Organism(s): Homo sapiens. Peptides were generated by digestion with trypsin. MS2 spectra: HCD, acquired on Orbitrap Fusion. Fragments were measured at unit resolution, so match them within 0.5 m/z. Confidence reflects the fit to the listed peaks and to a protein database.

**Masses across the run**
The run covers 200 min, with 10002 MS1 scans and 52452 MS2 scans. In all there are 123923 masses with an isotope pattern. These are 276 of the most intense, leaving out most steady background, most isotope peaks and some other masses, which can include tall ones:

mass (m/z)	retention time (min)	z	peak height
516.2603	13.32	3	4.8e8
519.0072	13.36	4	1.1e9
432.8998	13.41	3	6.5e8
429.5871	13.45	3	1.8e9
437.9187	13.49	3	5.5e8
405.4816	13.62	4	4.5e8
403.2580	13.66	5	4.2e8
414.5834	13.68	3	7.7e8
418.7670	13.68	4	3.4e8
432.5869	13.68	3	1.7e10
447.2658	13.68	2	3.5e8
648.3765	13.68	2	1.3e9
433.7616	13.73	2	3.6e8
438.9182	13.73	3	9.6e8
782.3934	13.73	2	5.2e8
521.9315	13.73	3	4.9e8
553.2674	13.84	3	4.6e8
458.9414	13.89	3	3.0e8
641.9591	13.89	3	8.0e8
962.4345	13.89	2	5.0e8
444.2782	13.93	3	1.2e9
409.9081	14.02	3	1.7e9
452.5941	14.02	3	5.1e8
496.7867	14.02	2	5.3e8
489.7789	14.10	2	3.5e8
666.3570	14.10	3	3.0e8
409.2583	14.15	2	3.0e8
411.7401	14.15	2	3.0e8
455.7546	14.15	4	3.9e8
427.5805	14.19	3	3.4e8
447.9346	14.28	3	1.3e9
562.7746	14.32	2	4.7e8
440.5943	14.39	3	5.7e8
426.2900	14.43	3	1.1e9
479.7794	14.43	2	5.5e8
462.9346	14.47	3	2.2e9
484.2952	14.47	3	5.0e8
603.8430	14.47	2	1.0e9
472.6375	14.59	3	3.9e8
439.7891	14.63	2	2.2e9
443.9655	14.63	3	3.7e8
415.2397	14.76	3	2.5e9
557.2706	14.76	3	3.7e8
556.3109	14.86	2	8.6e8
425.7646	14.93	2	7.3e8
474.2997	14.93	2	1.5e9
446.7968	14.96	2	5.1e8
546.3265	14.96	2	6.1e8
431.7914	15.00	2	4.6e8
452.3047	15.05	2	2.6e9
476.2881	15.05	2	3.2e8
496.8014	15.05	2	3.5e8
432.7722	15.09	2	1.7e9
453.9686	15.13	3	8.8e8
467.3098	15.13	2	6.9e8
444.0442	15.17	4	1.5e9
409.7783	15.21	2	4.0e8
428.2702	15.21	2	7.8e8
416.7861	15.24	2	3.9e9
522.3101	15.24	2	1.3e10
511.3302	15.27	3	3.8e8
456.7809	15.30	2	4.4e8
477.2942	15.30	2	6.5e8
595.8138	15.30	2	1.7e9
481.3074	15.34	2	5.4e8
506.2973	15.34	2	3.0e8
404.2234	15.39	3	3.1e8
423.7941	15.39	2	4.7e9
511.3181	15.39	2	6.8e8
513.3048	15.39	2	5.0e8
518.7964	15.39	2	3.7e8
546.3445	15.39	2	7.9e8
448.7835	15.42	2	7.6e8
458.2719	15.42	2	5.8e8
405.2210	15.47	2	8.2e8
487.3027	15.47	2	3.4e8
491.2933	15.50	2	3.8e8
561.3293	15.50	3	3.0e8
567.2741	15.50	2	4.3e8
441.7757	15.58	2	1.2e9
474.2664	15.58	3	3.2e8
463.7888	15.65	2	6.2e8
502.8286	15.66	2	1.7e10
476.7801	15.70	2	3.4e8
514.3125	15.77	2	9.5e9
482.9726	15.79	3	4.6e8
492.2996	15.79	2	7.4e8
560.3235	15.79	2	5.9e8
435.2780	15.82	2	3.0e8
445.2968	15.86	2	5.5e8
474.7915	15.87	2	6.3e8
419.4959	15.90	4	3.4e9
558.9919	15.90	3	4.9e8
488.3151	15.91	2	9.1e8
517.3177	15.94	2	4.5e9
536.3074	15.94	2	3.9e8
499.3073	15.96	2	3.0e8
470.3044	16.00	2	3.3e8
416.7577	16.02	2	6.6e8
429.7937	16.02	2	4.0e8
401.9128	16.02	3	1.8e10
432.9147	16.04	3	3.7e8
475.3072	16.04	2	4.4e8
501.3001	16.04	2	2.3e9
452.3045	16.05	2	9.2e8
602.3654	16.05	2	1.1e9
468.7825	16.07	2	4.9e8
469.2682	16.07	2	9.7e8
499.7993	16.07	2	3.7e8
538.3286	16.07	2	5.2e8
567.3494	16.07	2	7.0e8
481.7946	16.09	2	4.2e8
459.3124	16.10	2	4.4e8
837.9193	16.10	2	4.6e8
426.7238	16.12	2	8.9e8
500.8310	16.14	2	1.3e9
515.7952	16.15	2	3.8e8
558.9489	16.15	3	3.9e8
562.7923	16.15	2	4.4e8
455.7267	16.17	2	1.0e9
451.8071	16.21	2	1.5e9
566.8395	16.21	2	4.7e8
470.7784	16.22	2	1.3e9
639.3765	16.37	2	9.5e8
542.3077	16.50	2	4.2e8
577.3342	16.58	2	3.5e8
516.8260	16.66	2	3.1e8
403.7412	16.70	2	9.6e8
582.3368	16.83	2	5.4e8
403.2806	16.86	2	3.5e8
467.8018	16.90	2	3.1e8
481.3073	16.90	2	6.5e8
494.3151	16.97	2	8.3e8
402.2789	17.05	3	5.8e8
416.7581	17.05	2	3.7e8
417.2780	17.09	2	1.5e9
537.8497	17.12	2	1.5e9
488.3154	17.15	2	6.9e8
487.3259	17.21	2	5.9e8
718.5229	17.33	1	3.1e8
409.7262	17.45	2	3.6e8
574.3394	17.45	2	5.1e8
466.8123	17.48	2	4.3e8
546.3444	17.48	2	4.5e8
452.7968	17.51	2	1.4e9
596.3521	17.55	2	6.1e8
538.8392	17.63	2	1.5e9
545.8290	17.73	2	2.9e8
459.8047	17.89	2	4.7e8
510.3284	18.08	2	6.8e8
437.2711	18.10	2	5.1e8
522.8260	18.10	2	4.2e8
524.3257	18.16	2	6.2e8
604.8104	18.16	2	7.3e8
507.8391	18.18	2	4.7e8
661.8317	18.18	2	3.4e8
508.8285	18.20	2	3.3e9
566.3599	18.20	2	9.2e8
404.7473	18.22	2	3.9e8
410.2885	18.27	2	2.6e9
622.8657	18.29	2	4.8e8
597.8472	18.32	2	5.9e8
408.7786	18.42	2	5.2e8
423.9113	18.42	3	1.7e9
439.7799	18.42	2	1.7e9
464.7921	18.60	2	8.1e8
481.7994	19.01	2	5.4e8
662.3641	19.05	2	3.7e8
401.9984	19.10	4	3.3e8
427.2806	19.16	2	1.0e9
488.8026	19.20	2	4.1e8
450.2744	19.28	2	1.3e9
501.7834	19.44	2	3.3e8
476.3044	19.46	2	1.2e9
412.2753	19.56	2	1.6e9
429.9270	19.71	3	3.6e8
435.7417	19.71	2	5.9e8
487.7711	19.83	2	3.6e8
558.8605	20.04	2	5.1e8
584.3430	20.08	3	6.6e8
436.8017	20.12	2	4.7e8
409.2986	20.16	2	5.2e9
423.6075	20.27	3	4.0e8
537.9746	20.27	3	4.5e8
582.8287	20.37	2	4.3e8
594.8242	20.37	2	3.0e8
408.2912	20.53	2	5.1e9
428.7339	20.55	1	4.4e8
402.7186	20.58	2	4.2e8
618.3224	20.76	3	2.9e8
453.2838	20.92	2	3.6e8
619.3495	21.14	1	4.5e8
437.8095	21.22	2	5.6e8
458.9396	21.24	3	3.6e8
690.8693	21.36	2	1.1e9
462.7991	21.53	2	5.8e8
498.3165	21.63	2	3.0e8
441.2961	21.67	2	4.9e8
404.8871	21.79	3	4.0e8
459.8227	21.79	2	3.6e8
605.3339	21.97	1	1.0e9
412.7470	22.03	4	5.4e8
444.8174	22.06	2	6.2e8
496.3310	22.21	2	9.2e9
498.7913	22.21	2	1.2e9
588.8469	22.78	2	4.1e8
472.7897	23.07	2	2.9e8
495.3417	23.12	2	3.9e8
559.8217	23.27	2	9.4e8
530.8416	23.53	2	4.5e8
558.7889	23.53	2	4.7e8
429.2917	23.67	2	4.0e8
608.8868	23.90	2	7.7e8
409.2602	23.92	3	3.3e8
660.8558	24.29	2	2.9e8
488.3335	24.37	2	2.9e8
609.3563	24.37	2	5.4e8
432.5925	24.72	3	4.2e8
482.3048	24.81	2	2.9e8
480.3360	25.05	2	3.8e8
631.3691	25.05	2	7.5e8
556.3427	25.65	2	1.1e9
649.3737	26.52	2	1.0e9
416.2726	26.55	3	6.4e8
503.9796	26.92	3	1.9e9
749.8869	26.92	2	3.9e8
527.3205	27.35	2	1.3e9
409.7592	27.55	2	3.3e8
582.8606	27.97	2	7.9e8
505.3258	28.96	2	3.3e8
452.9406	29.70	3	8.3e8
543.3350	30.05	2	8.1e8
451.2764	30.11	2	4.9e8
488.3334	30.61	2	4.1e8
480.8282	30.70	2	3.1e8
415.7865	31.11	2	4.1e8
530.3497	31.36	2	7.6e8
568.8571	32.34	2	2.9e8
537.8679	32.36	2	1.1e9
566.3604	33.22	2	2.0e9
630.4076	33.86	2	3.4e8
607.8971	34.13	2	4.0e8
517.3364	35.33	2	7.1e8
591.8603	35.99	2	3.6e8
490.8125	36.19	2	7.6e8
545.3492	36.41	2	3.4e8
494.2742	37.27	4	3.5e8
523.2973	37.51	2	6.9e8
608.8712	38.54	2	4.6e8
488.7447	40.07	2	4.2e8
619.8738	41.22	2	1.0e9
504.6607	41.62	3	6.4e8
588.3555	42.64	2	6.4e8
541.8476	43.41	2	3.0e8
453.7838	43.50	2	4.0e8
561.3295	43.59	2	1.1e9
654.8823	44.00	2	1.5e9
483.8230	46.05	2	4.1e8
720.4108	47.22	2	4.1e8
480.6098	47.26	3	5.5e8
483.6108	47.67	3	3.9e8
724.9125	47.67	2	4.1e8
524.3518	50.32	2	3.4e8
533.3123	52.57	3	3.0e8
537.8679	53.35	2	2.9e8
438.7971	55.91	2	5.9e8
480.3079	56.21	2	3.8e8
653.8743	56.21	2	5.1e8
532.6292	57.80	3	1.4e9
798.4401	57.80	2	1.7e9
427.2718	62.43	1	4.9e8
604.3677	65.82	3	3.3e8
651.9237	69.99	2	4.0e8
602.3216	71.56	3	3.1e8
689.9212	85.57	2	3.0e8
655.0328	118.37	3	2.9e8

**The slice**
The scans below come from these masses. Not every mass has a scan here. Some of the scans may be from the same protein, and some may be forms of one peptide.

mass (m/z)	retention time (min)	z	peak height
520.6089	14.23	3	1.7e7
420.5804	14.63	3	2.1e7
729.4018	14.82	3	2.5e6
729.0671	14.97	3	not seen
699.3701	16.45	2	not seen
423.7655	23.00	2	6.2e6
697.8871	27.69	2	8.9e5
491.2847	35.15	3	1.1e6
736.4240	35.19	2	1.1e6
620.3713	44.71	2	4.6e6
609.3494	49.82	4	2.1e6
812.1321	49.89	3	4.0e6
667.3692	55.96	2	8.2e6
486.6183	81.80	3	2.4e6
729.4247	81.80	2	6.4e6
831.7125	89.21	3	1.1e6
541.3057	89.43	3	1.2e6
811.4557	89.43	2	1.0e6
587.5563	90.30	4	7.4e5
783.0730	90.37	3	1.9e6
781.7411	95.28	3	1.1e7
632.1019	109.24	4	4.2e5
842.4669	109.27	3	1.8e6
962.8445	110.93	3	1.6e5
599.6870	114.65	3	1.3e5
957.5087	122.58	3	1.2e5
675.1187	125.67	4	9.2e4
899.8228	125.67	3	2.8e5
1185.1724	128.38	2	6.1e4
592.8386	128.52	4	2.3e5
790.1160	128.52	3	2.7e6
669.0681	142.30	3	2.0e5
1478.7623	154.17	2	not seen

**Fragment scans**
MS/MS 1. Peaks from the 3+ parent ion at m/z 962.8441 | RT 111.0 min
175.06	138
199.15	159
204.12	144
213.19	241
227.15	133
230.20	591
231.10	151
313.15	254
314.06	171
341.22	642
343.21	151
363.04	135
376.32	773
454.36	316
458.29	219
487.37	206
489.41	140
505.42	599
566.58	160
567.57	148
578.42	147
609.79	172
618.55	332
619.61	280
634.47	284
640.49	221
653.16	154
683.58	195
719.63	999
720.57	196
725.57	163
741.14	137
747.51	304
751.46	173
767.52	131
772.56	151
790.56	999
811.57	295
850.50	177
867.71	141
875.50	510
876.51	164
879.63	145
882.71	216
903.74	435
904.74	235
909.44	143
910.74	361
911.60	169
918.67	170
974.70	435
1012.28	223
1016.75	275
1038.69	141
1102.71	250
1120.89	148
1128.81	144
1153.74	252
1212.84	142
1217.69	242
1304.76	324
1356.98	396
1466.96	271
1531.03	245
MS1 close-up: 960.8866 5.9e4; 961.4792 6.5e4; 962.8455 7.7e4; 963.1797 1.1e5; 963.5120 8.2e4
Peptide matches:
1. [+229.1629]-EQM[+15.9949]IQVQDSPEPDQLLATLEK[+229.1629] (confident)
From: Serine/threonine-protein phosphatase 6 regulatory subunit 1 (PPP6R1, Q9UPN7)
Interpreted peaks: 376.32 = y1 | 487.37 = b2 | 505.42 = y2 | 618.55 = y3 | 634.47 = b3 | 719.63 = y4 | 720.57 = y4 isotope | 747.51 = b4 | 772.56 = y5-H2O | 790.56 = y5 | 875.50 = b5 | 876.51 = b5 isotope | 903.74 = y6 | 904.74 = y6 isotope | 974.70 = b6 | 1016.75 = y7 | 1102.71 = b7 | 1217.69 = b8 | 1304.76 = b9 | 1356.98 = y10

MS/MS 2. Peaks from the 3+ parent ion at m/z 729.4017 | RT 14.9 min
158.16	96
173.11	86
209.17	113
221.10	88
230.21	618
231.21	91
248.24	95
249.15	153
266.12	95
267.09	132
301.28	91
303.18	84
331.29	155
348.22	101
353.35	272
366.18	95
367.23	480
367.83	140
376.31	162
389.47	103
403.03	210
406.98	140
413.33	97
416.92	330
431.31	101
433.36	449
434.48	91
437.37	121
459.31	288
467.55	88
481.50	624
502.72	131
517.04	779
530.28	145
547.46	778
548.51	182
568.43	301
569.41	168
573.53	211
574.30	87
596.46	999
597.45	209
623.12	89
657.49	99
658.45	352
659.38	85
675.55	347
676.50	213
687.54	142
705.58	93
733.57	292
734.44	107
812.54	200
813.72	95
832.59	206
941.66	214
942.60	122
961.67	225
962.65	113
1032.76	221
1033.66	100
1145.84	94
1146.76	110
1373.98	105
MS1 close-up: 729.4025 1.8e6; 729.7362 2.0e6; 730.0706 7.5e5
Peptide matches:
1. [+229.1629]-TQHHVEALVEHQNGK[+229.1629] as its M+1 isotope (confident)
From: Large ribosomal subunit protein uL18m (MRPL18, Q9H0U6)
Interpreted peaks: 230.21 = b2 2+ | 331.29 = b1 | 367.23 = b4 2+ | 376.31 = y1 | 406.98 = y5 2+ | 416.92 = b5 2+ | 431.31 = a2 | 433.36 = y2 | 434.48 = y2 isotope | 459.31 = b2 | 481.50 = b6 2+ | 517.04 = b7 2+ | 547.46 = y3 | 548.51 = y3 isotope | 568.43 = a3 | 573.53 = b8 2+ | 596.46 = b3 | 597.45 = b3 isotope | 623.12 = b9 2+ | 657.49 = y4-H2O | 658.45 = y4-NH3 | 659.38 = y4-NH3 isotope | 675.55 = y4 | 687.54 = b10 2+ | 733.57 = b4 | 734.44 = b4 isotope | 812.54 = y5 | 813.72 = y5 isotope | 832.59 = b5 | 941.66 = y6 | 942.60 = y6 isotope | 961.67 = b6 | 962.65 = b6 isotope | 1032.76 = b7 | 1033.66 = b7 isotope | 1145.84 = b8 | 1373.98 = b10

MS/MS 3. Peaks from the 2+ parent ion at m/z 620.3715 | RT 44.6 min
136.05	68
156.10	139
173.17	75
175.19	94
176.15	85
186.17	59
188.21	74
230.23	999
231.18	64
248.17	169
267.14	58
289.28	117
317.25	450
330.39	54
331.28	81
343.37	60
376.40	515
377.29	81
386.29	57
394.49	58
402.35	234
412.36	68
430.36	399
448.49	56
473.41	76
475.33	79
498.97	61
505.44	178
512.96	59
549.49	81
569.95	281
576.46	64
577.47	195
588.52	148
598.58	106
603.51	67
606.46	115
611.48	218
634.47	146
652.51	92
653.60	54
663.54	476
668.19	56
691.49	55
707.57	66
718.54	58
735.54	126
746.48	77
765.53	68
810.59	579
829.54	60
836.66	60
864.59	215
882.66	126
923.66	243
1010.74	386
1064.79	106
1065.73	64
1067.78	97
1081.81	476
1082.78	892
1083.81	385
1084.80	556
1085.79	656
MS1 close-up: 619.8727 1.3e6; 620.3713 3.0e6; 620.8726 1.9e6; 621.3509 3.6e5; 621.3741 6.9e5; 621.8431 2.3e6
Peptide matches:
1. [+229.1629]-SIFGTEK[+229.1629] (confident)
From: Splicing factor U2AF 35 kDa subunit (U2AF1, Q01081) (or a close relative)
Interpreted peaks: 289.28 = a1 | 317.25 = b1 | 376.40 = y1 | 377.29 = y1 isotope | 402.35 = a2 | 412.36 = b2-H2O | 430.36 = b2 | 505.44 = y2 | 549.49 = a3 | 577.47 = b3 | 588.52 = y3-H2O | 606.46 = y3 | 611.48 = prec-H2O 2+ | 634.47 = b4 | 663.54 = y4 | 707.57 = a5 | 718.54 = b5-NH3 | 735.54 = b5 | 810.59 = y5 | 836.66 = a6 | 864.59 = b6 | 923.66 = y6

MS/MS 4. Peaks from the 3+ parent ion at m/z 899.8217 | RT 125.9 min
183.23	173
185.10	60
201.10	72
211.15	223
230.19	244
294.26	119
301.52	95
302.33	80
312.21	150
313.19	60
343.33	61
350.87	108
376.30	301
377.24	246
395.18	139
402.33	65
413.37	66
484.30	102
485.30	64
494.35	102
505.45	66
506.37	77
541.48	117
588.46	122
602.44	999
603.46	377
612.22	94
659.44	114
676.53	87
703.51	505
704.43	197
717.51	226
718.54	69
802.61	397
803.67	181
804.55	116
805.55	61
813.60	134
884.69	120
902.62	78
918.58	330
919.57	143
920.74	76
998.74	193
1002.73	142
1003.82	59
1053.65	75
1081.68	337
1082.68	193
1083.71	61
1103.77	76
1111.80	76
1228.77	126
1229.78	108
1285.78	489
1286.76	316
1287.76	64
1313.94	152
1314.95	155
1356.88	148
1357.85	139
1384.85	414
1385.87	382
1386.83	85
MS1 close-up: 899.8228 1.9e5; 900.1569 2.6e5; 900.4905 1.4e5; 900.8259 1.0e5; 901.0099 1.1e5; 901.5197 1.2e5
Peptide matches:
1. [+229.1629]-ATWESNYFGVPLTTVVTPEK[+229.1629] (confident)
From: Rho GTPase-activating protein 35 (ARHGAP35, Q9NRY4)
Interpreted peaks: 376.30 = y1 | 402.33 = b2 | 505.45 = y2 | 541.48 = b7 2+ | 588.46 = b3 | 602.44 = y3 | 603.46 = y3 isotope | 703.51 = y4 | 704.43 = y4 isotope | 717.51 = b4 | 718.54 = b4 isotope | 802.61 = y5 | 803.67 = y5 isotope | 884.69 = y6-NH3 | 918.58 = b6 | 919.57 = b6 isotope | 1002.73 = y7 | 1003.82 = y7 isotope | 1053.65 = a7 | 1081.68 = b7 | 1082.68 = b7 isotope | 1103.77 = y8 | 1228.77 = b8 | 1229.78 = b8 isotope | 1285.78 = b9 | 1286.76 = b9 isotope | 1313.94 = y10 | 1314.95 = y10 isotope | 1384.85 = b10 | 1385.87 = b10 isotope

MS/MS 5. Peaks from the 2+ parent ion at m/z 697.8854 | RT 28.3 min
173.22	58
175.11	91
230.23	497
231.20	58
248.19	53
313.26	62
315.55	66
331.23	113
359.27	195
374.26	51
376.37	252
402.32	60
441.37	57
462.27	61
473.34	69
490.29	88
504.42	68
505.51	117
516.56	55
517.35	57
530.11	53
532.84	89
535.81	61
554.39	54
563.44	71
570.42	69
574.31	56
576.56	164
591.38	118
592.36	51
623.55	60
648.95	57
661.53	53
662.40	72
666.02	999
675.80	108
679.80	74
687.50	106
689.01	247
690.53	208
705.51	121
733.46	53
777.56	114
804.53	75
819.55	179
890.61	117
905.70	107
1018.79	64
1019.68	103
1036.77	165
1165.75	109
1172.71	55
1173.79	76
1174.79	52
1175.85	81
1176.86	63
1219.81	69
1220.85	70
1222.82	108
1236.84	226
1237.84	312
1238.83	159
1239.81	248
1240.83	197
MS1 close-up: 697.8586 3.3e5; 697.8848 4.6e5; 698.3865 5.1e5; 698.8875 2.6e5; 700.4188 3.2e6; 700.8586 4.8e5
Peptide matches:
1. [+229.1629]-EMTVEAEK[+229.1629] (confident)
From: Ankyrin repeat and IBR domain-containing protein 1 (ANKIB1, Q9P2G1)
Interpreted peaks: 331.23 = a1 | 359.27 = b1 | 376.37 = y1 | 473.34 = b2-NH3 | 490.29 = b2 | 505.51 = y2 | 563.44 = a3 | 576.56 = y3 | 591.38 = b3 | 592.36 = b3 isotope | 687.50 = y4-H2O | 689.01 = prec-H2O 2+ | 690.53 = b4 | 705.51 = y4 | 804.53 = y5 | 819.55 = b5 | 890.61 = b6 | 905.70 = y6 | 1018.79 = y7-H2O | 1019.68 = b7 | 1036.77 = y7

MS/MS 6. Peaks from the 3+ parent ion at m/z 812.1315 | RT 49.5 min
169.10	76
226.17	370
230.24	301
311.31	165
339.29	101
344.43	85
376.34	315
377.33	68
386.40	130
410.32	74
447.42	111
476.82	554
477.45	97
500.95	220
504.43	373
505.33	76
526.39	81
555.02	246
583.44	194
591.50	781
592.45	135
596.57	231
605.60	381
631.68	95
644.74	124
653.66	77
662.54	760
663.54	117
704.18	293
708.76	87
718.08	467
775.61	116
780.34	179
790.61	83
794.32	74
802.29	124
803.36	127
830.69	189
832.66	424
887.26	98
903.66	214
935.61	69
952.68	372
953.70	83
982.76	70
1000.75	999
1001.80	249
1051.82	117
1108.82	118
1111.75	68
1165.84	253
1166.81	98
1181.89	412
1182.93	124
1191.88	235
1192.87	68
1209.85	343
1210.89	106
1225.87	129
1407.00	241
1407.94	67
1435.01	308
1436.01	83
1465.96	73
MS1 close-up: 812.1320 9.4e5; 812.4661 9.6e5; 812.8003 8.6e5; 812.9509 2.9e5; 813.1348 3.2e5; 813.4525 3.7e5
Peptide matches:
1. [+229.1629]-RPLSGPDVGTPQPAGLASGAK[+229.1629] (confident)
From: Serine/threonine-protein kinase PAK 4 (PAK4, O96013)
Interpreted peaks: 376.34 = y1 | 377.33 = y1 isotope | 386.40 = b1 | 447.42 = y2 | 476.82 = b7 2+ | 500.95 = y9 2+ | 504.43 = y3 | 505.33 = y3 isotope | 526.39 = b8 2+ | 555.02 = b9 2+ | 591.50 = y4 | 592.45 = y4 isotope | 596.57 = b3 | 605.60 = b10 2+ | 662.54 = y5 | 663.54 = y5 isotope | 718.08 = b12 2+ | 775.61 = y6 | 790.61 = y15-H2O 2+ | 802.29 = b14 2+ | 830.69 = b15 2+ | 832.66 = y7 | 887.26 = b16 2+ | 903.66 = y8 | 935.61 = b7-NH3 | 952.68 = b7 | 953.70 = b7 isotope | 982.76 = y9-H2O | 1000.75 = y9 | 1001.80 = y9 isotope | 1051.82 = b8 | 1108.82 = b9 | 1111.75 = y10-NH3 | 1209.85 = b10 | 1210.89 = b10 isotope | 1225.87 = y11 | 1435.01 = b12 | 1436.01 = b12 isotope | 1465.96 = y14-NH3

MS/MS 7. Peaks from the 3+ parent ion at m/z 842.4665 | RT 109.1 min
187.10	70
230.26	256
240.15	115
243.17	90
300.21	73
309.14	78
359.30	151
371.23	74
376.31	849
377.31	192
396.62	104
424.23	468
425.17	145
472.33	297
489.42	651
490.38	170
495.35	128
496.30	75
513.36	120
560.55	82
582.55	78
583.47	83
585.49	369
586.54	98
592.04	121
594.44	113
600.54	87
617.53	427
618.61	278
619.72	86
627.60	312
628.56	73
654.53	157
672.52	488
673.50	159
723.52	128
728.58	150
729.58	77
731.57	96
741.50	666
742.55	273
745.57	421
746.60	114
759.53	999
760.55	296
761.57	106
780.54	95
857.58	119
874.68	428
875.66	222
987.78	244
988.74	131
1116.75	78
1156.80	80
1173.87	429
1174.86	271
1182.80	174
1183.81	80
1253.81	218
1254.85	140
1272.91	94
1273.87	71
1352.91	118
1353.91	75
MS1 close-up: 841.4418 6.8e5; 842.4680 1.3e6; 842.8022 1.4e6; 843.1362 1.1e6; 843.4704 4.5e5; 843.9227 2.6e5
Peptide matches:
1. [+229.1629]-EILSSPPNDAVGELEQQLK[+229.1629] (confident)
From: Protein Hook homolog 1 (HOOK1, Q9UJC3)
Interpreted peaks: 309.14 = y3 2+ | 359.30 = b1 | 376.31 = y1 | 377.31 = y1 isotope | 472.33 = b2 | 489.42 = y2 | 490.38 = y2 isotope | 585.49 = b3 | 586.54 = b3 isotope | 592.04 = b9 2+ | 600.54 = y3-NH3 | 617.53 = y3 | 627.60 = b10 2+ | 654.53 = b4-H2O | 672.52 = b4 or y10 2+ | 728.58 = y4-NH3 | 729.58 = y4-NH3 isotope | 731.57 = a5 | 741.50 = b5-H2O | 742.55 = b5-H2O isotope | 745.57 = y4 | 746.60 = y4 isotope | 759.53 = b5 | 760.55 = b5 isotope | 857.58 = y5-NH3 | 874.68 = y5 | 875.66 = y5 isotope | 987.78 = y6 | 988.74 = y6 isotope | 1116.75 = y7 | 1156.80 = y8-NH3 | 1173.87 = y8 | 1174.86 = y8 isotope | 1182.80 = b9 | 1183.81 = b9 isotope | 1253.81 = b10 | 1254.85 = b10 isotope | 1272.91 = y9 | 1273.87 = y9 isotope | 1352.91 = b11 | 1353.91 = b11 isotope

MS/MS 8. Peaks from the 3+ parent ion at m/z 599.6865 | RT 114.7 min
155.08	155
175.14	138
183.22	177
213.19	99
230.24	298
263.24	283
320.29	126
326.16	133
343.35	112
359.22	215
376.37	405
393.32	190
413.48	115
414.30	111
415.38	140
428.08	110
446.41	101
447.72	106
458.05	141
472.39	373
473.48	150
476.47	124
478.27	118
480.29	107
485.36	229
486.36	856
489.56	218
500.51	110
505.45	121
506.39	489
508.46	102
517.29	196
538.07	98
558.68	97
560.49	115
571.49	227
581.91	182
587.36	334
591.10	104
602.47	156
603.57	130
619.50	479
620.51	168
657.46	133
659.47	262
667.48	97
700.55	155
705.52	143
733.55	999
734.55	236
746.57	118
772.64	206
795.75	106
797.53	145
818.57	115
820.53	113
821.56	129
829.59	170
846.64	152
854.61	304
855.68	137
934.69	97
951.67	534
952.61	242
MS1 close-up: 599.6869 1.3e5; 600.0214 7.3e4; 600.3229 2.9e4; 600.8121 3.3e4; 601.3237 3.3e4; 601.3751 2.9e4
Peptide matches:
1. [+229.1629]-YLLNIPGPIDIPSR (confident)
From: Zinc finger C3H1 domain-containing protein (ZFC3H1, O60293)
Interpreted peaks: 175.14 = y1 | 359.22 = y3 | 393.32 = b1 | 428.08 = y8 2+ | 472.39 = y4 | 473.48 = y4 isotope | 476.47 = y9 2+ | 506.39 = b2 | 587.36 = y5 | 619.50 = b3 | 620.51 = b3 isotope | 700.55 = y6 | 705.52 = a4 | 733.55 = b4 | 734.55 = b4 isotope | 797.53 = y7 | 829.59 = b5-NH3 | 846.64 = b5 | 854.61 = y8 | 855.68 = y8 isotope | 951.67 = y9 | 952.61 = y9 isotope

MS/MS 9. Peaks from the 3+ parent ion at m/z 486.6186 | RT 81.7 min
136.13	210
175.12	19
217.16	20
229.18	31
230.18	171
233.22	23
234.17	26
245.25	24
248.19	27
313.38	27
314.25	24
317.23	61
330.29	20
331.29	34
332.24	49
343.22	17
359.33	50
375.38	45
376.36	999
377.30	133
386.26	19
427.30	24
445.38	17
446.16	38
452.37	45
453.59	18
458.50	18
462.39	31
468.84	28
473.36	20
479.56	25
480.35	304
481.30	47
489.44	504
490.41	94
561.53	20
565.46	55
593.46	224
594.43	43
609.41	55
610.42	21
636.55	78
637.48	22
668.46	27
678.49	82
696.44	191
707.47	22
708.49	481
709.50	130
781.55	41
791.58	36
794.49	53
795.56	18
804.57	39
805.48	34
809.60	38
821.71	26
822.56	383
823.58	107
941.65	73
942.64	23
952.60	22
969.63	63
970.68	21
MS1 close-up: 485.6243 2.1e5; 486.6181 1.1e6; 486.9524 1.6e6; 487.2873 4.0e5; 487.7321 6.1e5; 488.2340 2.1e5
Peptide matches:
1. [+229.1629]-SYLDNFIK[+229.1629] (confident)
From: Serine/threonine-protein kinase PAK 4 (PAK4, O96013)
Interpreted peaks: 136.13 = Y immonium | 245.25 = y2 2+ | 317.23 = b1 | 359.33 = y1-NH3 | 376.36 = y1 | 377.30 = y1 isotope | 452.37 = a2 | 462.39 = b2-H2O | 480.35 = b2 | 481.30 = b2 isotope | 489.44 = y2 | 490.41 = y2 isotope | 565.46 = a3 | 593.46 = b3 | 594.43 = b3 isotope | 636.55 = y3 | 637.48 = y3 isotope | 708.49 = b4 | 709.50 = b4 isotope | 822.56 = b5 | 823.58 = b5 isotope | 952.60 = b6-NH3 | 969.63 = b6 | 970.68 = b6 isotope

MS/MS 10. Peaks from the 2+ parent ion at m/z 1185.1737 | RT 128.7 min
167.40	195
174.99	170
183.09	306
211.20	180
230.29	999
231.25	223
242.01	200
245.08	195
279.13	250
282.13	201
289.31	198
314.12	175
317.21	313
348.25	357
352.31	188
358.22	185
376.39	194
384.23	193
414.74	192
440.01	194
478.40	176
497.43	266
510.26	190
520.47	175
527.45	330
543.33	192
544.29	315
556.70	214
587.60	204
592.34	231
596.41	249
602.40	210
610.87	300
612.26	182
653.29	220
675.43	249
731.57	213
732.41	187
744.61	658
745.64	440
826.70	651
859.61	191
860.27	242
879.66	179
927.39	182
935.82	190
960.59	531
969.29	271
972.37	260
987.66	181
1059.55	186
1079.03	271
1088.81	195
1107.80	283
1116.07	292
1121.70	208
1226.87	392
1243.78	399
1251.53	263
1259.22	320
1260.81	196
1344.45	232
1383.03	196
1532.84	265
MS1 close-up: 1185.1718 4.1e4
Peptide matches:
1. [+229.1629]-SPLFGQYFVLENPGTIK[+229.1629] as its M+1 isotope (doubtful)
From: Mitochondrial amidoxime-reducing component 1 (MTARC1, Q5VT66), if the peptide is right
Interpreted peaks: 289.31 = a1 | 317.21 = b1 | 358.22 = y1-H2O | 376.39 = y1 | 527.45 = b3 | 731.57 = b5 | 744.61 = y5 | 859.61 = b6 | 987.66 = y7

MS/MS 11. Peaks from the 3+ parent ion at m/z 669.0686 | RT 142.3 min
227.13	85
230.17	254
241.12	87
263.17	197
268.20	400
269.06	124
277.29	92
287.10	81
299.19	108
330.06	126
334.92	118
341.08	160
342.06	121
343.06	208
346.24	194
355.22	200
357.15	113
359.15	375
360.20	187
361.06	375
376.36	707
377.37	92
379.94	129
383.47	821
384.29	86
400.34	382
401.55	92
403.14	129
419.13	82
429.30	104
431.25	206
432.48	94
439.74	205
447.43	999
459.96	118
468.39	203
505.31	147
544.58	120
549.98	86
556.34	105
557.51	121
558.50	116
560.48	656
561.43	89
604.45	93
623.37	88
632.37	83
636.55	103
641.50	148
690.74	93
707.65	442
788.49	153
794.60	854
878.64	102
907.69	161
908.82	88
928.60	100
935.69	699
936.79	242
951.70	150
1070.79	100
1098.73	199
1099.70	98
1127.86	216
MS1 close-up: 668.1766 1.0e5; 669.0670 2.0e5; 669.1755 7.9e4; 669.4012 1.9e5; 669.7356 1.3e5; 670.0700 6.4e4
Peptide matches:
1. [+229.1629]-AVPGNPLGYLSFLAK[+229.1629] (confident)
From: Group 3 secretory phospholipase A2 (PLA2G3, Q9NZ20)
Interpreted peaks: 376.36 = y1 | 377.37 = y1 isotope | 383.47 = b6 2+ | 400.34 = b2 | 447.43 = y2 | 468.39 = b8 2+ | 549.98 = b9 2+ | 560.48 = y3 | 561.43 = y3 isotope | 707.65 = y4 | 794.60 = y5 | 878.64 = b7 | 907.69 = y6 | 908.82 = y6 isotope | 935.69 = b8 | 936.79 = b8 isotope | 1070.79 = y7 | 1098.73 = b9 | 1099.70 = b9 isotope | 1127.86 = y8

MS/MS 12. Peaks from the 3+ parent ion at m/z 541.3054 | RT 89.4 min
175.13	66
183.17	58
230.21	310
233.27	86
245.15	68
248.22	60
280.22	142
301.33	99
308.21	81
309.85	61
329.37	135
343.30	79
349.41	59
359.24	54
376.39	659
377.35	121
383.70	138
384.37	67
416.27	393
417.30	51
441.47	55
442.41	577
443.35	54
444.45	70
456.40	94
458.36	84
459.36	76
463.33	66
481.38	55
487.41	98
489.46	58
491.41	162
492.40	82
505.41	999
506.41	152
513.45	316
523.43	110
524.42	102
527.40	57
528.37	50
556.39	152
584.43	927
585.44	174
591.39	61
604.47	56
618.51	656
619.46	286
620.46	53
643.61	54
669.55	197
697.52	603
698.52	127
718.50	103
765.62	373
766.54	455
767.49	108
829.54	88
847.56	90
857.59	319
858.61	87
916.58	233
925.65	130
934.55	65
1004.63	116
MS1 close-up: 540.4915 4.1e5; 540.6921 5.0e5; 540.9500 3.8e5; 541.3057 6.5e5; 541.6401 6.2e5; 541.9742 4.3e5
Peptide matches:
1. [+229.1629]-ADPALC[+57.0215]FLEK[+229.1629] (confident)
From: Chromodomain-helicase-DNA-binding protein 8 (CHD8, Q9HCK8) (or a close relative)
Interpreted peaks: 301.33 = b1 | 309.85 = y3 2+ | 349.41 = b5 2+ | 376.39 = y1 | 377.35 = y1 isotope | 416.27 = b2 | 417.30 = b2 isotope | 463.33 = y5 2+ | 487.41 = y2-H2O | 505.41 = y2 | 506.41 = y2 isotope | 513.45 = b3 | 556.39 = a4 | 584.43 = b4 | 585.44 = b4 isotope | 618.51 = y3 | 619.46 = y3 isotope | 697.52 = b5 | 698.52 = b5 isotope | 765.62 = y4 | 857.59 = b6 | 858.61 = b6 isotope | 925.65 = y5 | 1004.63 = b7

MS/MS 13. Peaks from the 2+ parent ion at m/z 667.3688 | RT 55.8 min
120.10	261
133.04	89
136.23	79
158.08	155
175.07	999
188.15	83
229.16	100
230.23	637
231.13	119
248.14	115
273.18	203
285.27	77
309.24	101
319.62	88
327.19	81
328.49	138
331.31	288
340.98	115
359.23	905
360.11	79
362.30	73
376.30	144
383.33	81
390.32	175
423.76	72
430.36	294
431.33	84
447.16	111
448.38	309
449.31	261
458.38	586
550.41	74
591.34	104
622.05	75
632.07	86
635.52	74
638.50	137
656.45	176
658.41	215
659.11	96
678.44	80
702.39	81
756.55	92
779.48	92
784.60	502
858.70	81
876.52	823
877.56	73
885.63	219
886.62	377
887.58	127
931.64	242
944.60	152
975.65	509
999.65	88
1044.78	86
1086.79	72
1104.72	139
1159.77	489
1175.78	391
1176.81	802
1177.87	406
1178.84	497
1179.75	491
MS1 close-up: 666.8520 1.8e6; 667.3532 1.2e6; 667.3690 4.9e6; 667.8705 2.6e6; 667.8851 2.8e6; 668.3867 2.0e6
Peptide matches:
1. [+229.1629]-EVPTQFLDR (confident)
From: Probable ATP-dependent RNA helicase DDX10 (DDX10, Q13206)
Interpreted peaks: 120.10 = F immonium | 175.07 = y1 | 273.18 = y2-NH3 | 331.31 = a1 | 359.23 = b1 | 360.11 = b1 isotope | 390.32 = y6 2+ | 430.36 = a2 | 458.38 = b2 | 550.41 = y4 | 638.50 = b4-H2O | 656.45 = b4 | 658.41 = prec-H2O 2+ | 678.44 = y5 | 756.55 = a5 | 779.48 = y6 | 784.60 = b5 | 876.52 = y7 | 877.56 = y7 isotope | 931.64 = b6 | 975.65 = y8 | 1044.78 = b7 | 1159.77 = b8

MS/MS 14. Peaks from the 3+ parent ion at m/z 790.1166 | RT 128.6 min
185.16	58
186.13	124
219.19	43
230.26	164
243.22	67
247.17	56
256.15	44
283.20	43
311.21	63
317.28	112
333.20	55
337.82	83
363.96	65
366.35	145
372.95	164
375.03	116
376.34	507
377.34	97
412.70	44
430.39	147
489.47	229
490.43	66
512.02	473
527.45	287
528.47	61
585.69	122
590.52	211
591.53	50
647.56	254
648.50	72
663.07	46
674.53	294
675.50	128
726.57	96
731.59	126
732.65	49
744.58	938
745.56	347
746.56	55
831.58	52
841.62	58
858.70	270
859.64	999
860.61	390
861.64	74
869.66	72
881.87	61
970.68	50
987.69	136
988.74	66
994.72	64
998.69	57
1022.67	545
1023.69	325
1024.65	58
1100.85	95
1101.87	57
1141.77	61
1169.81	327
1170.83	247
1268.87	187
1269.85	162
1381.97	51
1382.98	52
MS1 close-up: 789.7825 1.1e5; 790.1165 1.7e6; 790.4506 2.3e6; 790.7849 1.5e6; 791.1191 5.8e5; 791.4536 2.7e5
Peptide matches:
1. [+229.1629]-SPLFGQYFVLENPGTIK[+229.1629] (confident)
From: Mitochondrial amidoxime-reducing component 1 (MTARC1, Q5VT66)
Interpreted peaks: 317.28 = b1 | 337.82 = b4 2+ | 366.35 = b5 2+ | 372.95 = y5 2+ | 376.34 = y1 | 377.34 = y1 isotope | 489.47 = y2 | 490.43 = y2 isotope | 512.02 = b7 2+ | 527.45 = b3 | 528.47 = b3 isotope | 585.69 = b8 2+ | 590.52 = y3 | 647.56 = y4 | 648.50 = y4 isotope | 674.53 = b4 | 675.50 = b4 isotope | 726.57 = y5-H2O | 731.59 = b5 | 732.65 = b5 isotope | 744.58 = y5 | 745.56 = y5 isotope | 831.58 = a6 | 858.70 = y6 | 859.64 = b6 | 860.61 = b6 isotope | 970.68 = y7-NH3 | 987.69 = y7 | 988.74 = y7 isotope | 994.72 = a7 | 1022.67 = b7 | 1023.69 = b7 isotope | 1100.85 = y8 | 1101.87 = y8 isotope | 1169.81 = b8 | 1170.83 = b8 isotope | 1268.87 = b9 | 1269.85 = b9 isotope | 1381.97 = b10 | 1382.98 = b10 isotope

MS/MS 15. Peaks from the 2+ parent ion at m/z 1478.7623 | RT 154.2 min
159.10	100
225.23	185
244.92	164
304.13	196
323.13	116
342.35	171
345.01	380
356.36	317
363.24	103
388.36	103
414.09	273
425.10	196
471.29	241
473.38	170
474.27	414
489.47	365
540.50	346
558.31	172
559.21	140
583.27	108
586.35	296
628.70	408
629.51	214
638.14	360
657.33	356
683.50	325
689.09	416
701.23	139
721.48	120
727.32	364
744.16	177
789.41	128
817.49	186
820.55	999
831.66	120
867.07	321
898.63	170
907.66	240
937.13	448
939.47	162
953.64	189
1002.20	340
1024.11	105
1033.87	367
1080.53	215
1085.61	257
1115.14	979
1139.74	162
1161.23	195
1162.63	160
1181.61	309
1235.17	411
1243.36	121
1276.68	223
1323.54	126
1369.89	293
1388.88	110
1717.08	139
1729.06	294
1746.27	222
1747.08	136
Peptide matches:
1. [+229.1629]-DQIAYSDTSPFLILSEASLADLNSR as its M+1 isotope (fairly confident)
From: Mitochondrial amidoxime-reducing component 1 (MTARC1, Q5VT66)
Interpreted peaks: 345.01 = b1 | 471.29 = y4-H2O | 473.38 = b2 | 489.47 = y4 | 558.31 = a3 | 586.35 = b3 | 657.33 = b4 | 820.55 = b5 | 907.66 = b6 | 1162.63 = y11 | 1388.88 = y13

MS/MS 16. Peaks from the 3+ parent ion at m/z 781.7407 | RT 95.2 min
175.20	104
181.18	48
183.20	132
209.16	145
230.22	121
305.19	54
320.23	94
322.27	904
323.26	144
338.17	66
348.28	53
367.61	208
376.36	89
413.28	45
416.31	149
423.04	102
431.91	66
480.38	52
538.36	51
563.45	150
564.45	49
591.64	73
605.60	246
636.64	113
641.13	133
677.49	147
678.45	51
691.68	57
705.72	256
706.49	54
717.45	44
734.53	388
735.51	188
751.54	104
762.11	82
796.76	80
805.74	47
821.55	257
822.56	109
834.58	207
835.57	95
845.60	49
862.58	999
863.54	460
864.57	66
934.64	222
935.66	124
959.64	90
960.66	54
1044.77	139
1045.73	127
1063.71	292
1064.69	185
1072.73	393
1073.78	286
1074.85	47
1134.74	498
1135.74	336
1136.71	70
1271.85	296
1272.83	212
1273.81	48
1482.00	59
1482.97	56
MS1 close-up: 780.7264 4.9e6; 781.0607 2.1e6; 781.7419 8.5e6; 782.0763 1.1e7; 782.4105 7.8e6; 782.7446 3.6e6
Peptide matches:
1. [+229.1629]-WFNGQPIHAELSPVTDFR (confident)
From: Splicing factor U2AF 35 kDa subunit (U2AF1, Q01081)
Interpreted peaks: 175.20 = y1 | 322.27 = y2 | 416.31 = b1 | 431.91 = b5 2+ | 480.38 = b6 2+ | 538.36 = y4 | 563.45 = b2 | 564.45 = b2 isotope | 605.60 = b8 2+ | 636.64 = y11 2+ | 641.13 = b9 2+ | 677.49 = b3 | 678.45 = b3 isotope | 705.72 = b10 2+ | 734.53 = y6 or b4 | 762.11 = b11 2+ | 796.76 = b12-H2O 2+ or y14-H2O 2+ | 821.55 = y7 | 822.56 = y7 isotope | 862.58 = b5 | 863.54 = b5 isotope | 934.64 = y8 | 935.66 = y8 isotope | 959.64 = b6 | 960.66 = b6 isotope | 1044.77 = a7 | 1063.71 = y9 | 1064.69 = y9 isotope | 1072.73 = b7 | 1073.78 = b7 isotope | 1134.74 = y10 | 1135.74 = y10 isotope | 1271.85 = y11 | 1272.83 = y11 isotope | 1482.00 = y13 | 1482.97 = y13 isotope

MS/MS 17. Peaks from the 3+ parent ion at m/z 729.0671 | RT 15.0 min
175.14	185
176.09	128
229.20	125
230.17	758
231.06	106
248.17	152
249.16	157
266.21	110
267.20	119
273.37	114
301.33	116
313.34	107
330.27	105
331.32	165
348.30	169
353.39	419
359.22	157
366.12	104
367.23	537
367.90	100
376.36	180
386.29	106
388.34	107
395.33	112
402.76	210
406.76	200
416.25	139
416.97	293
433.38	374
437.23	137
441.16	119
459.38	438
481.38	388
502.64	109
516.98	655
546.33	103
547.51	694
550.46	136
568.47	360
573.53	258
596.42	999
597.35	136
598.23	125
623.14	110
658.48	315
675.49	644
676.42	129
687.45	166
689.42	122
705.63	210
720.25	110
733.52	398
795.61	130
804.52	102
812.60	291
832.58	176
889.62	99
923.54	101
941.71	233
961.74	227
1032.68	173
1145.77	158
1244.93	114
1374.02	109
Peptide matches:
1. [+229.1629]-TQHHVEALVEHQNGK[+229.1629] (confident)
From: Large ribosomal subunit protein uL18m (MRPL18, Q9H0U6)
Interpreted peaks: 331.32 = b1 | 367.23 = b4 2+ | 376.36 = y1 | 416.97 = b5 2+ | 433.38 = y2 | 459.38 = b2 | 481.38 = b6 2+ | 516.98 = b7 2+ | 547.51 = y3 | 568.47 = a3 | 573.53 = b8 2+ | 596.42 = b3 | 597.35 = b3 isotope | 623.14 = b9 2+ | 658.48 = y4-NH3 | 675.49 = y4 | 676.42 = y4 isotope | 687.45 = b10 2+ | 733.52 = b4 | 795.61 = y12 2+ or y5-NH3 | 812.60 = y5 | 832.58 = b5 | 941.71 = y6 | 961.74 = b6 | 1032.68 = b7 | 1145.77 = b8 | 1244.93 = b9

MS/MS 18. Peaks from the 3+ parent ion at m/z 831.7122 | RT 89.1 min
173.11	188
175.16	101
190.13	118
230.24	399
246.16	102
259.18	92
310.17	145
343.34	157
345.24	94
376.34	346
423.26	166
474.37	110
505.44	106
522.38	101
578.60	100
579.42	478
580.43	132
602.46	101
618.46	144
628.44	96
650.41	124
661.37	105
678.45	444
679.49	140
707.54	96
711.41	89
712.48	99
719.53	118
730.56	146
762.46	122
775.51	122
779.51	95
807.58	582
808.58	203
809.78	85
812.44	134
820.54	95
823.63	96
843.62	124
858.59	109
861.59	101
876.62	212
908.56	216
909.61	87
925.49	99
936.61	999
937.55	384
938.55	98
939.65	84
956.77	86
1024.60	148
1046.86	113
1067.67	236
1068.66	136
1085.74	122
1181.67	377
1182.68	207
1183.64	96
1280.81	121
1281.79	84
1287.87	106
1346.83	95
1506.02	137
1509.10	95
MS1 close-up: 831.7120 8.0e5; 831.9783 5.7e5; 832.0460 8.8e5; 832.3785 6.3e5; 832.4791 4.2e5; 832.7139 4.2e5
Peptide matches:
1. [+229.1629]-YGEVEEMNVC[+57.0215]DNLGDHLVGN (confident)
From: Splicing factor U2AF 35 kDa subunit (U2AF1, Q01081)
Interpreted peaks: 190.13 = y2 | 522.38 = y5-NH3 | 579.42 = b3 | 580.43 = b3 isotope | 678.45 = b4 | 679.49 = b4 isotope | 711.41 = y7 | 779.51 = y14 2+ or a5 | 807.58 = b5 | 808.58 = b5 isotope | 908.56 = y16 2+ or a6 | 936.61 = b6 | 937.55 = b6 isotope | 938.55 = y9 | 1046.86 = b16 2+ | 1067.67 = b7 | 1068.66 = b7 isotope | 1181.67 = b8 | 1182.68 = b8 isotope | 1280.81 = b9 | 1281.79 = b9 isotope

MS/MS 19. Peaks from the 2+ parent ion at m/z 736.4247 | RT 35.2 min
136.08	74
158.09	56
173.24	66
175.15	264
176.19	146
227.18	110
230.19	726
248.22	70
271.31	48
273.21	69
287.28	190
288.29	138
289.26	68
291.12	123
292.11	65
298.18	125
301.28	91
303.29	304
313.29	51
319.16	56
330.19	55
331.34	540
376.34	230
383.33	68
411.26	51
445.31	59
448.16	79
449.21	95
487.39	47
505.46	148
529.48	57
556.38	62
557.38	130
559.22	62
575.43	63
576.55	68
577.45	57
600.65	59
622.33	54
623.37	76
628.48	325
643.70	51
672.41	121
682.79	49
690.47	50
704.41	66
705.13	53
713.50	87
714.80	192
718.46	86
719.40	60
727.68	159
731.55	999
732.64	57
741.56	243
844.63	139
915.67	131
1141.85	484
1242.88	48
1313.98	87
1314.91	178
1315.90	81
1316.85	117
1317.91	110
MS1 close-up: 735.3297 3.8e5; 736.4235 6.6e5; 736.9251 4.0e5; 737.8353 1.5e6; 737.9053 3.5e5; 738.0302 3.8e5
Peptide matches:
1. [+229.1629]-TPEALPEEK[+229.1629] (confident)
From: Zinc finger C3H1 domain-containing protein (ZFC3H1, O60293)
Interpreted peaks: 303.29 = a1 | 331.34 = b1 | 376.34 = y1 | 487.39 = y2-H2O | 505.46 = y2 | 529.48 = a3 | 557.38 = b3 | 628.48 = b4 | 713.50 = y4-H2O | 727.68 = prec-H2O 2+ | 731.55 = y4 | 732.64 = y4 isotope | 741.56 = b5 | 844.63 = y5 | 915.67 = y6 | 1141.85 = y8

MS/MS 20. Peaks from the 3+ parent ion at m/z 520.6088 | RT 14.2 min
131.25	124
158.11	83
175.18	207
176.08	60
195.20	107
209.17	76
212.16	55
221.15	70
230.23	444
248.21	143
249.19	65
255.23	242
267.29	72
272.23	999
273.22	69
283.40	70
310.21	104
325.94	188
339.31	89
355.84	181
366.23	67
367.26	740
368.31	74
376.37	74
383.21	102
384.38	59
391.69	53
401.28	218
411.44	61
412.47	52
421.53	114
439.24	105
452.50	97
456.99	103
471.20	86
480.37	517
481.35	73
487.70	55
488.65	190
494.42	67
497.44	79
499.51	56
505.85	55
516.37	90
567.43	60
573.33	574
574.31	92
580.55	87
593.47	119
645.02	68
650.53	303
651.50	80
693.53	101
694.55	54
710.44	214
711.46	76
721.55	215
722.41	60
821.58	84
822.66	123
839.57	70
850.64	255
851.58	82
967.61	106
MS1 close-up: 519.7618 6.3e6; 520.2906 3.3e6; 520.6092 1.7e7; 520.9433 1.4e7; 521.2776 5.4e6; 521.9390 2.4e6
Peptide matches:
1. [+229.1629]-HLLGAEHGDEPR (confident)
From: WD repeat-containing protein 18 (WDR18, Q9BV38)
Interpreted peaks: 158.11 = y1-NH3 | 175.18 = y1 | 255.23 = y2-NH3 | 272.23 = y2 | 325.94 = b4 2+ | 339.31 = a1 | 355.84 = y6 2+ | 367.26 = b1 | 368.31 = b1 isotope | 383.21 = y3-H2O | 401.28 = y3 | 480.37 = b2 | 481.35 = b2 isotope | 494.42 = b7 2+ | 516.37 = y4 | 573.33 = y5 | 574.31 = y5 isotope | 580.55 = b9 2+ | 593.47 = b3 | 645.02 = b10 2+ | 650.53 = b4 | 651.50 = b4 isotope | 693.53 = b11 2+ or a5 | 710.44 = y6 | 711.46 = y6 isotope | 721.55 = b5 | 722.41 = b5 isotope | 839.57 = y7 | 850.64 = b6 | 851.58 = b6 isotope | 967.61 = y9

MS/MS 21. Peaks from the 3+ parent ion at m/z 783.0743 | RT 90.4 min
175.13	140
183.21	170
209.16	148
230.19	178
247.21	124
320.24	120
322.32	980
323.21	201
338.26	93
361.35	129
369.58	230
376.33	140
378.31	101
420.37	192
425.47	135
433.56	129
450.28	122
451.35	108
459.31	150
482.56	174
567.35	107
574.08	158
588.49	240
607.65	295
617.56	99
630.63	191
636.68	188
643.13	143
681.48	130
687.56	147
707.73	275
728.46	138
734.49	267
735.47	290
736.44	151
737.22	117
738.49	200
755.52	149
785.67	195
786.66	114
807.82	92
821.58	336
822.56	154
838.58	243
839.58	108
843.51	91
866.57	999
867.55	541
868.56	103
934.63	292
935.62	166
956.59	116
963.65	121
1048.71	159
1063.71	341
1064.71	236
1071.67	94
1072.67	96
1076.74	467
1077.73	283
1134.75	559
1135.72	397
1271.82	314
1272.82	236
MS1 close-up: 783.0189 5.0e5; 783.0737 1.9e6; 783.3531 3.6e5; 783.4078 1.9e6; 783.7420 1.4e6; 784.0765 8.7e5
Compared with scan 16, the neutral mass is about 4.00 Da heavier. The peaks in common include scan 16's y1, y2, y7, y8, y9, y10, y11 and y11 2+. Moved by the same mass: scan 16's b1 to 420.37, b2 to 567.35, b3 to 681.48, b5 to 866.57, b6 to 963.65.
Peptide matches:
1. [+229.1629]-W[+3.9949]FNGQPIHAELSPVTDFR (fairly confident)
From: Splicing factor U2AF 35 kDa subunit (U2AF1, Q01081)
Interpreted peaks: 175.13 = y1 | 322.32 = y2 | 420.37 = b1 | 567.35 = b2 | 607.65 = b8 2+ | 636.68 = y11 2+ | 643.13 = b9 2+ | 681.48 = b3 | 707.73 = b10 2+ | 734.49 = y6 | 738.49 = b4 | 807.82 = b12 2+ | 821.58 = y7 | 822.56 = y7 isotope | 838.58 = a5 | 866.57 = b5 | 867.55 = b5 isotope | 934.63 = y8 | 963.65 = b6 | 1048.71 = a7 | 1063.71 = y9 | 1064.71 = y9 isotope | 1076.74 = b7 | 1077.73 = b7 isotope | 1134.75 = y10 | 1135.72 = y10 isotope | 1271.82 = y11 | 1272.82 = y11 isotope

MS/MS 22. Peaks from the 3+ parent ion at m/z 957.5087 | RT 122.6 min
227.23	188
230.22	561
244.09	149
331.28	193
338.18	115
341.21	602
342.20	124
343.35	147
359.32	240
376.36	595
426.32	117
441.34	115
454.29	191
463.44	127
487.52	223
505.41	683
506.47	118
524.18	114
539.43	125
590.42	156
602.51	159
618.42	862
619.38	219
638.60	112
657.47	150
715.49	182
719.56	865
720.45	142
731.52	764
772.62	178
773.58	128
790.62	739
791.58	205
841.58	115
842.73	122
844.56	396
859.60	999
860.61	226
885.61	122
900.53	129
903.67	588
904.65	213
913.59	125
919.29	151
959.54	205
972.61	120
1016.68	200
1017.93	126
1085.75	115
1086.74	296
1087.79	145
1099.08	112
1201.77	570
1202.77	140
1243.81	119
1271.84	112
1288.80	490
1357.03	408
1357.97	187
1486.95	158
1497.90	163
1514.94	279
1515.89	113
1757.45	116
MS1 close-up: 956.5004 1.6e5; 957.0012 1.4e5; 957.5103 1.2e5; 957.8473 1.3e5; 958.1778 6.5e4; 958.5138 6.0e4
Against scan 1, the neutral mass is about 16.01 Da lighter. Shared peaks include that scan's y1, y2, y4, y5, y6, y7 and y10. Moved by the same mass: that scan's b3 to 618.42, b4 to 731.52, b5 to 859.60, b7 to 1086.74, b8 to 1201.77.
Peptide matches:
1. [+229.1629]-EQMIQVQDSPEPDQLLATLEK[+229.1629] (confident)
From: Serine/threonine-protein phosphatase 6 regulatory subunit 1 (PPP6R1, Q9UPN7)
Interpreted peaks: 331.28 = a1 | 359.32 = b1 | 376.36 = y1 | 487.52 = b2 or y2-H2O | 505.41 = y2 | 506.47 = y2 isotope | 590.42 = a3 | 618.42 = b3 | 619.38 = b3 isotope | 719.56 = y4 | 720.45 = y4 isotope | 731.52 = b4 | 772.62 = y5-H2O | 790.62 = y5 | 791.58 = y5 isotope | 841.58 = b5-H2O | 859.60 = b5 | 860.61 = b5 isotope | 885.61 = y6-H2O | 903.67 = y6 | 904.65 = y6 isotope | 919.29 = b14-H2O 2+ | 1016.68 = y7 | 1086.74 = b7 | 1087.79 = b7 isotope | 1201.77 = b8 | 1202.77 = b8 isotope | 1288.80 = b9 | 1357.03 = y10 | 1357.97 = y10 isotope | 1514.94 = b11 | 1515.89 = b11 isotope

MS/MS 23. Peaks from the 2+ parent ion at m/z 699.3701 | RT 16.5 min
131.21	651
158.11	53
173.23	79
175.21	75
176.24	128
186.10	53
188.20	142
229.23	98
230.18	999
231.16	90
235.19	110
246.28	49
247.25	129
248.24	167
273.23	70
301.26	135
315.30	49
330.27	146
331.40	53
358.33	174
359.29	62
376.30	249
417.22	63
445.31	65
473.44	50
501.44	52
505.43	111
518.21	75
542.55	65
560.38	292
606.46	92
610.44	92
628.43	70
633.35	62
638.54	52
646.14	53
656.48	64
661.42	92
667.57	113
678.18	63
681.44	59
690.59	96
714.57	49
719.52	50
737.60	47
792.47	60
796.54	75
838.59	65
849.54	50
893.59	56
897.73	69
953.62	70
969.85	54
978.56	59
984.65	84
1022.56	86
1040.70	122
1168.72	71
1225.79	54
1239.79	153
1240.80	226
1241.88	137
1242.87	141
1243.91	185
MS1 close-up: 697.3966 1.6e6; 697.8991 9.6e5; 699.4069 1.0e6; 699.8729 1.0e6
Peptide matches:
1. [+229.1629]-QSDTMTEK[+229.1629] (confident)
From: Thyroid receptor-interacting protein 11 (TRIP11, Q15643)
Interpreted peaks: 330.27 = a1 | 358.33 = b1 | 376.30 = y1 | 445.31 = b2 | 505.43 = y2 | 560.38 = b3 | 606.46 = y3 | 661.42 = b4 | 690.59 = prec-H2O 2+ | 719.52 = y4-H2O | 737.60 = y4 | 792.47 = b5 | 838.59 = y5 | 893.59 = b6 | 953.62 = y6 | 1022.56 = b7 | 1040.70 = y7

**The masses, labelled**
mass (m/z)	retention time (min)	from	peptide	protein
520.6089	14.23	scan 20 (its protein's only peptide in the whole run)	[+229.1629]-HLLGAEHGDEPR	WDR18 (rests on one peptide)
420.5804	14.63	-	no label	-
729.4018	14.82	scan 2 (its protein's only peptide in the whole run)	[+229.1629]-TQHHVEALVEHQNGK[+229.1629] as its M+1 isotope	MRPL18 (rests on one peptide)
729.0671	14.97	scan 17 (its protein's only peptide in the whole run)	[+229.1629]-TQHHVEALVEHQNGK[+229.1629]	MRPL18 (rests on one peptide)
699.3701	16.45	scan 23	[+229.1629]-QSDTMTEK[+229.1629]	TRIP11
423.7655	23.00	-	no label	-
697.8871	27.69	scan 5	[+229.1629]-EMTVEAEK[+229.1629]	ANKIB1
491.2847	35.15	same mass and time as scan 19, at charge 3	[+229.1629]-TPEALPEEK[+229.1629]	ZFC3H1
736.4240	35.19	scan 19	[+229.1629]-TPEALPEEK[+229.1629]	ZFC3H1
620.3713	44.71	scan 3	[+229.1629]-SIFGTEK[+229.1629]	U2AF1 (or a close relative)
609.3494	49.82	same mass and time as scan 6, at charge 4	[+229.1629]-RPLSGPDVGTPQPAGLASGAK[+229.1629]	PAK4
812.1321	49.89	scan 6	[+229.1629]-RPLSGPDVGTPQPAGLASGAK[+229.1629]	PAK4
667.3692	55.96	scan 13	[+229.1629]-EVPTQFLDR	DDX10
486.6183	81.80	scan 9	[+229.1629]-SYLDNFIK[+229.1629]	PAK4
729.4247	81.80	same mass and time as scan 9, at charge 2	[+229.1629]-SYLDNFIK[+229.1629]	PAK4
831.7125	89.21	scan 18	[+229.1629]-YGEVEEMNVC[+57.0215]DNLGDHLVGN	U2AF1
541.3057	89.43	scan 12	[+229.1629]-ADPALC[+57.0215]FLEK[+229.1629]	CHD8 (or a close relative)
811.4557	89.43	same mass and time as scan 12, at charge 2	[+229.1629]-ADPALC[+57.0215]FLEK[+229.1629]	CHD8 (or a close relative)
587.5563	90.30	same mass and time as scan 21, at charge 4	[+229.1629]-W[+3.9949]FNGQPIHAELSPVTDFR	U2AF1
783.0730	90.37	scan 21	[+229.1629]-W[+3.9949]FNGQPIHAELSPVTDFR	U2AF1
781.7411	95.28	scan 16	[+229.1629]-WFNGQPIHAELSPVTDFR	U2AF1
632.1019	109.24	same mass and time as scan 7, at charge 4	[+229.1629]-EILSSPPNDAVGELEQQLK[+229.1629]	HOOK1
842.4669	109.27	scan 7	[+229.1629]-EILSSPPNDAVGELEQQLK[+229.1629]	HOOK1
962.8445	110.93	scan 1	[+229.1629]-EQM[+15.9949]IQVQDSPEPDQLLATLEK[+229.1629]	PPP6R1
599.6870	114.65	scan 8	[+229.1629]-YLLNIPGPIDIPSR	ZFC3H1
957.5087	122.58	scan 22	[+229.1629]-EQMIQVQDSPEPDQLLATLEK[+229.1629]	PPP6R1
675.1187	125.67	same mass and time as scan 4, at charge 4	[+229.1629]-ATWESNYFGVPLTTVVTPEK[+229.1629]	ARHGAP35
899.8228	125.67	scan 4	[+229.1629]-ATWESNYFGVPLTTVVTPEK[+229.1629]	ARHGAP35
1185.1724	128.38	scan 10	[+229.1629]-SPLFGQYFVLENPGTIK[+229.1629] as its M+1 isotope (only a guess)	MTARC1, if the peptide is right
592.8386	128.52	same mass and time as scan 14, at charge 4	[+229.1629]-SPLFGQYFVLENPGTIK[+229.1629]	MTARC1
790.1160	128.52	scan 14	[+229.1629]-SPLFGQYFVLENPGTIK[+229.1629]	MTARC1
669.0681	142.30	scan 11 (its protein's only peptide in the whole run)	[+229.1629]-AVPGNPLGYLSFLAK[+229.1629]	PLA2G3 (rests on one peptide)
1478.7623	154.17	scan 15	[+229.1629]-DQIAYSDTSPFLILSEASLADLNSR as its M+1 isotope	MTARC1

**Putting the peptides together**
- Scans 3, 16, 18 and 21: 3 peptides of Splicing factor U2AF 35 kDa subunit (U2AF1, Q01081). These scans cover residues 7-13, 93-112 and 134-151 of its 240 residues. 1 of the peptides could also come from a close relative.
- Scans 6 and 9: 2 peptides of Serine/threonine-protein kinase PAK 4 (PAK4, O96013). These scans cover residues 178-198 and 319-326 of its 591 residues.
- Scans 8 and 19: 2 peptides of Zinc finger C3H1 domain-containing protein (ZFC3H1, O60293). These scans cover residues 766-774 and 1716-1729 of its 1989 residues.
- Scans 14 and 15: 2 peptides of Mitochondrial amidoxime-reducing component 1 (MTARC1, Q5VT66). These scans cover residues 203-227 and 311-327 of its 337 residues. Scan 10 may belong here too.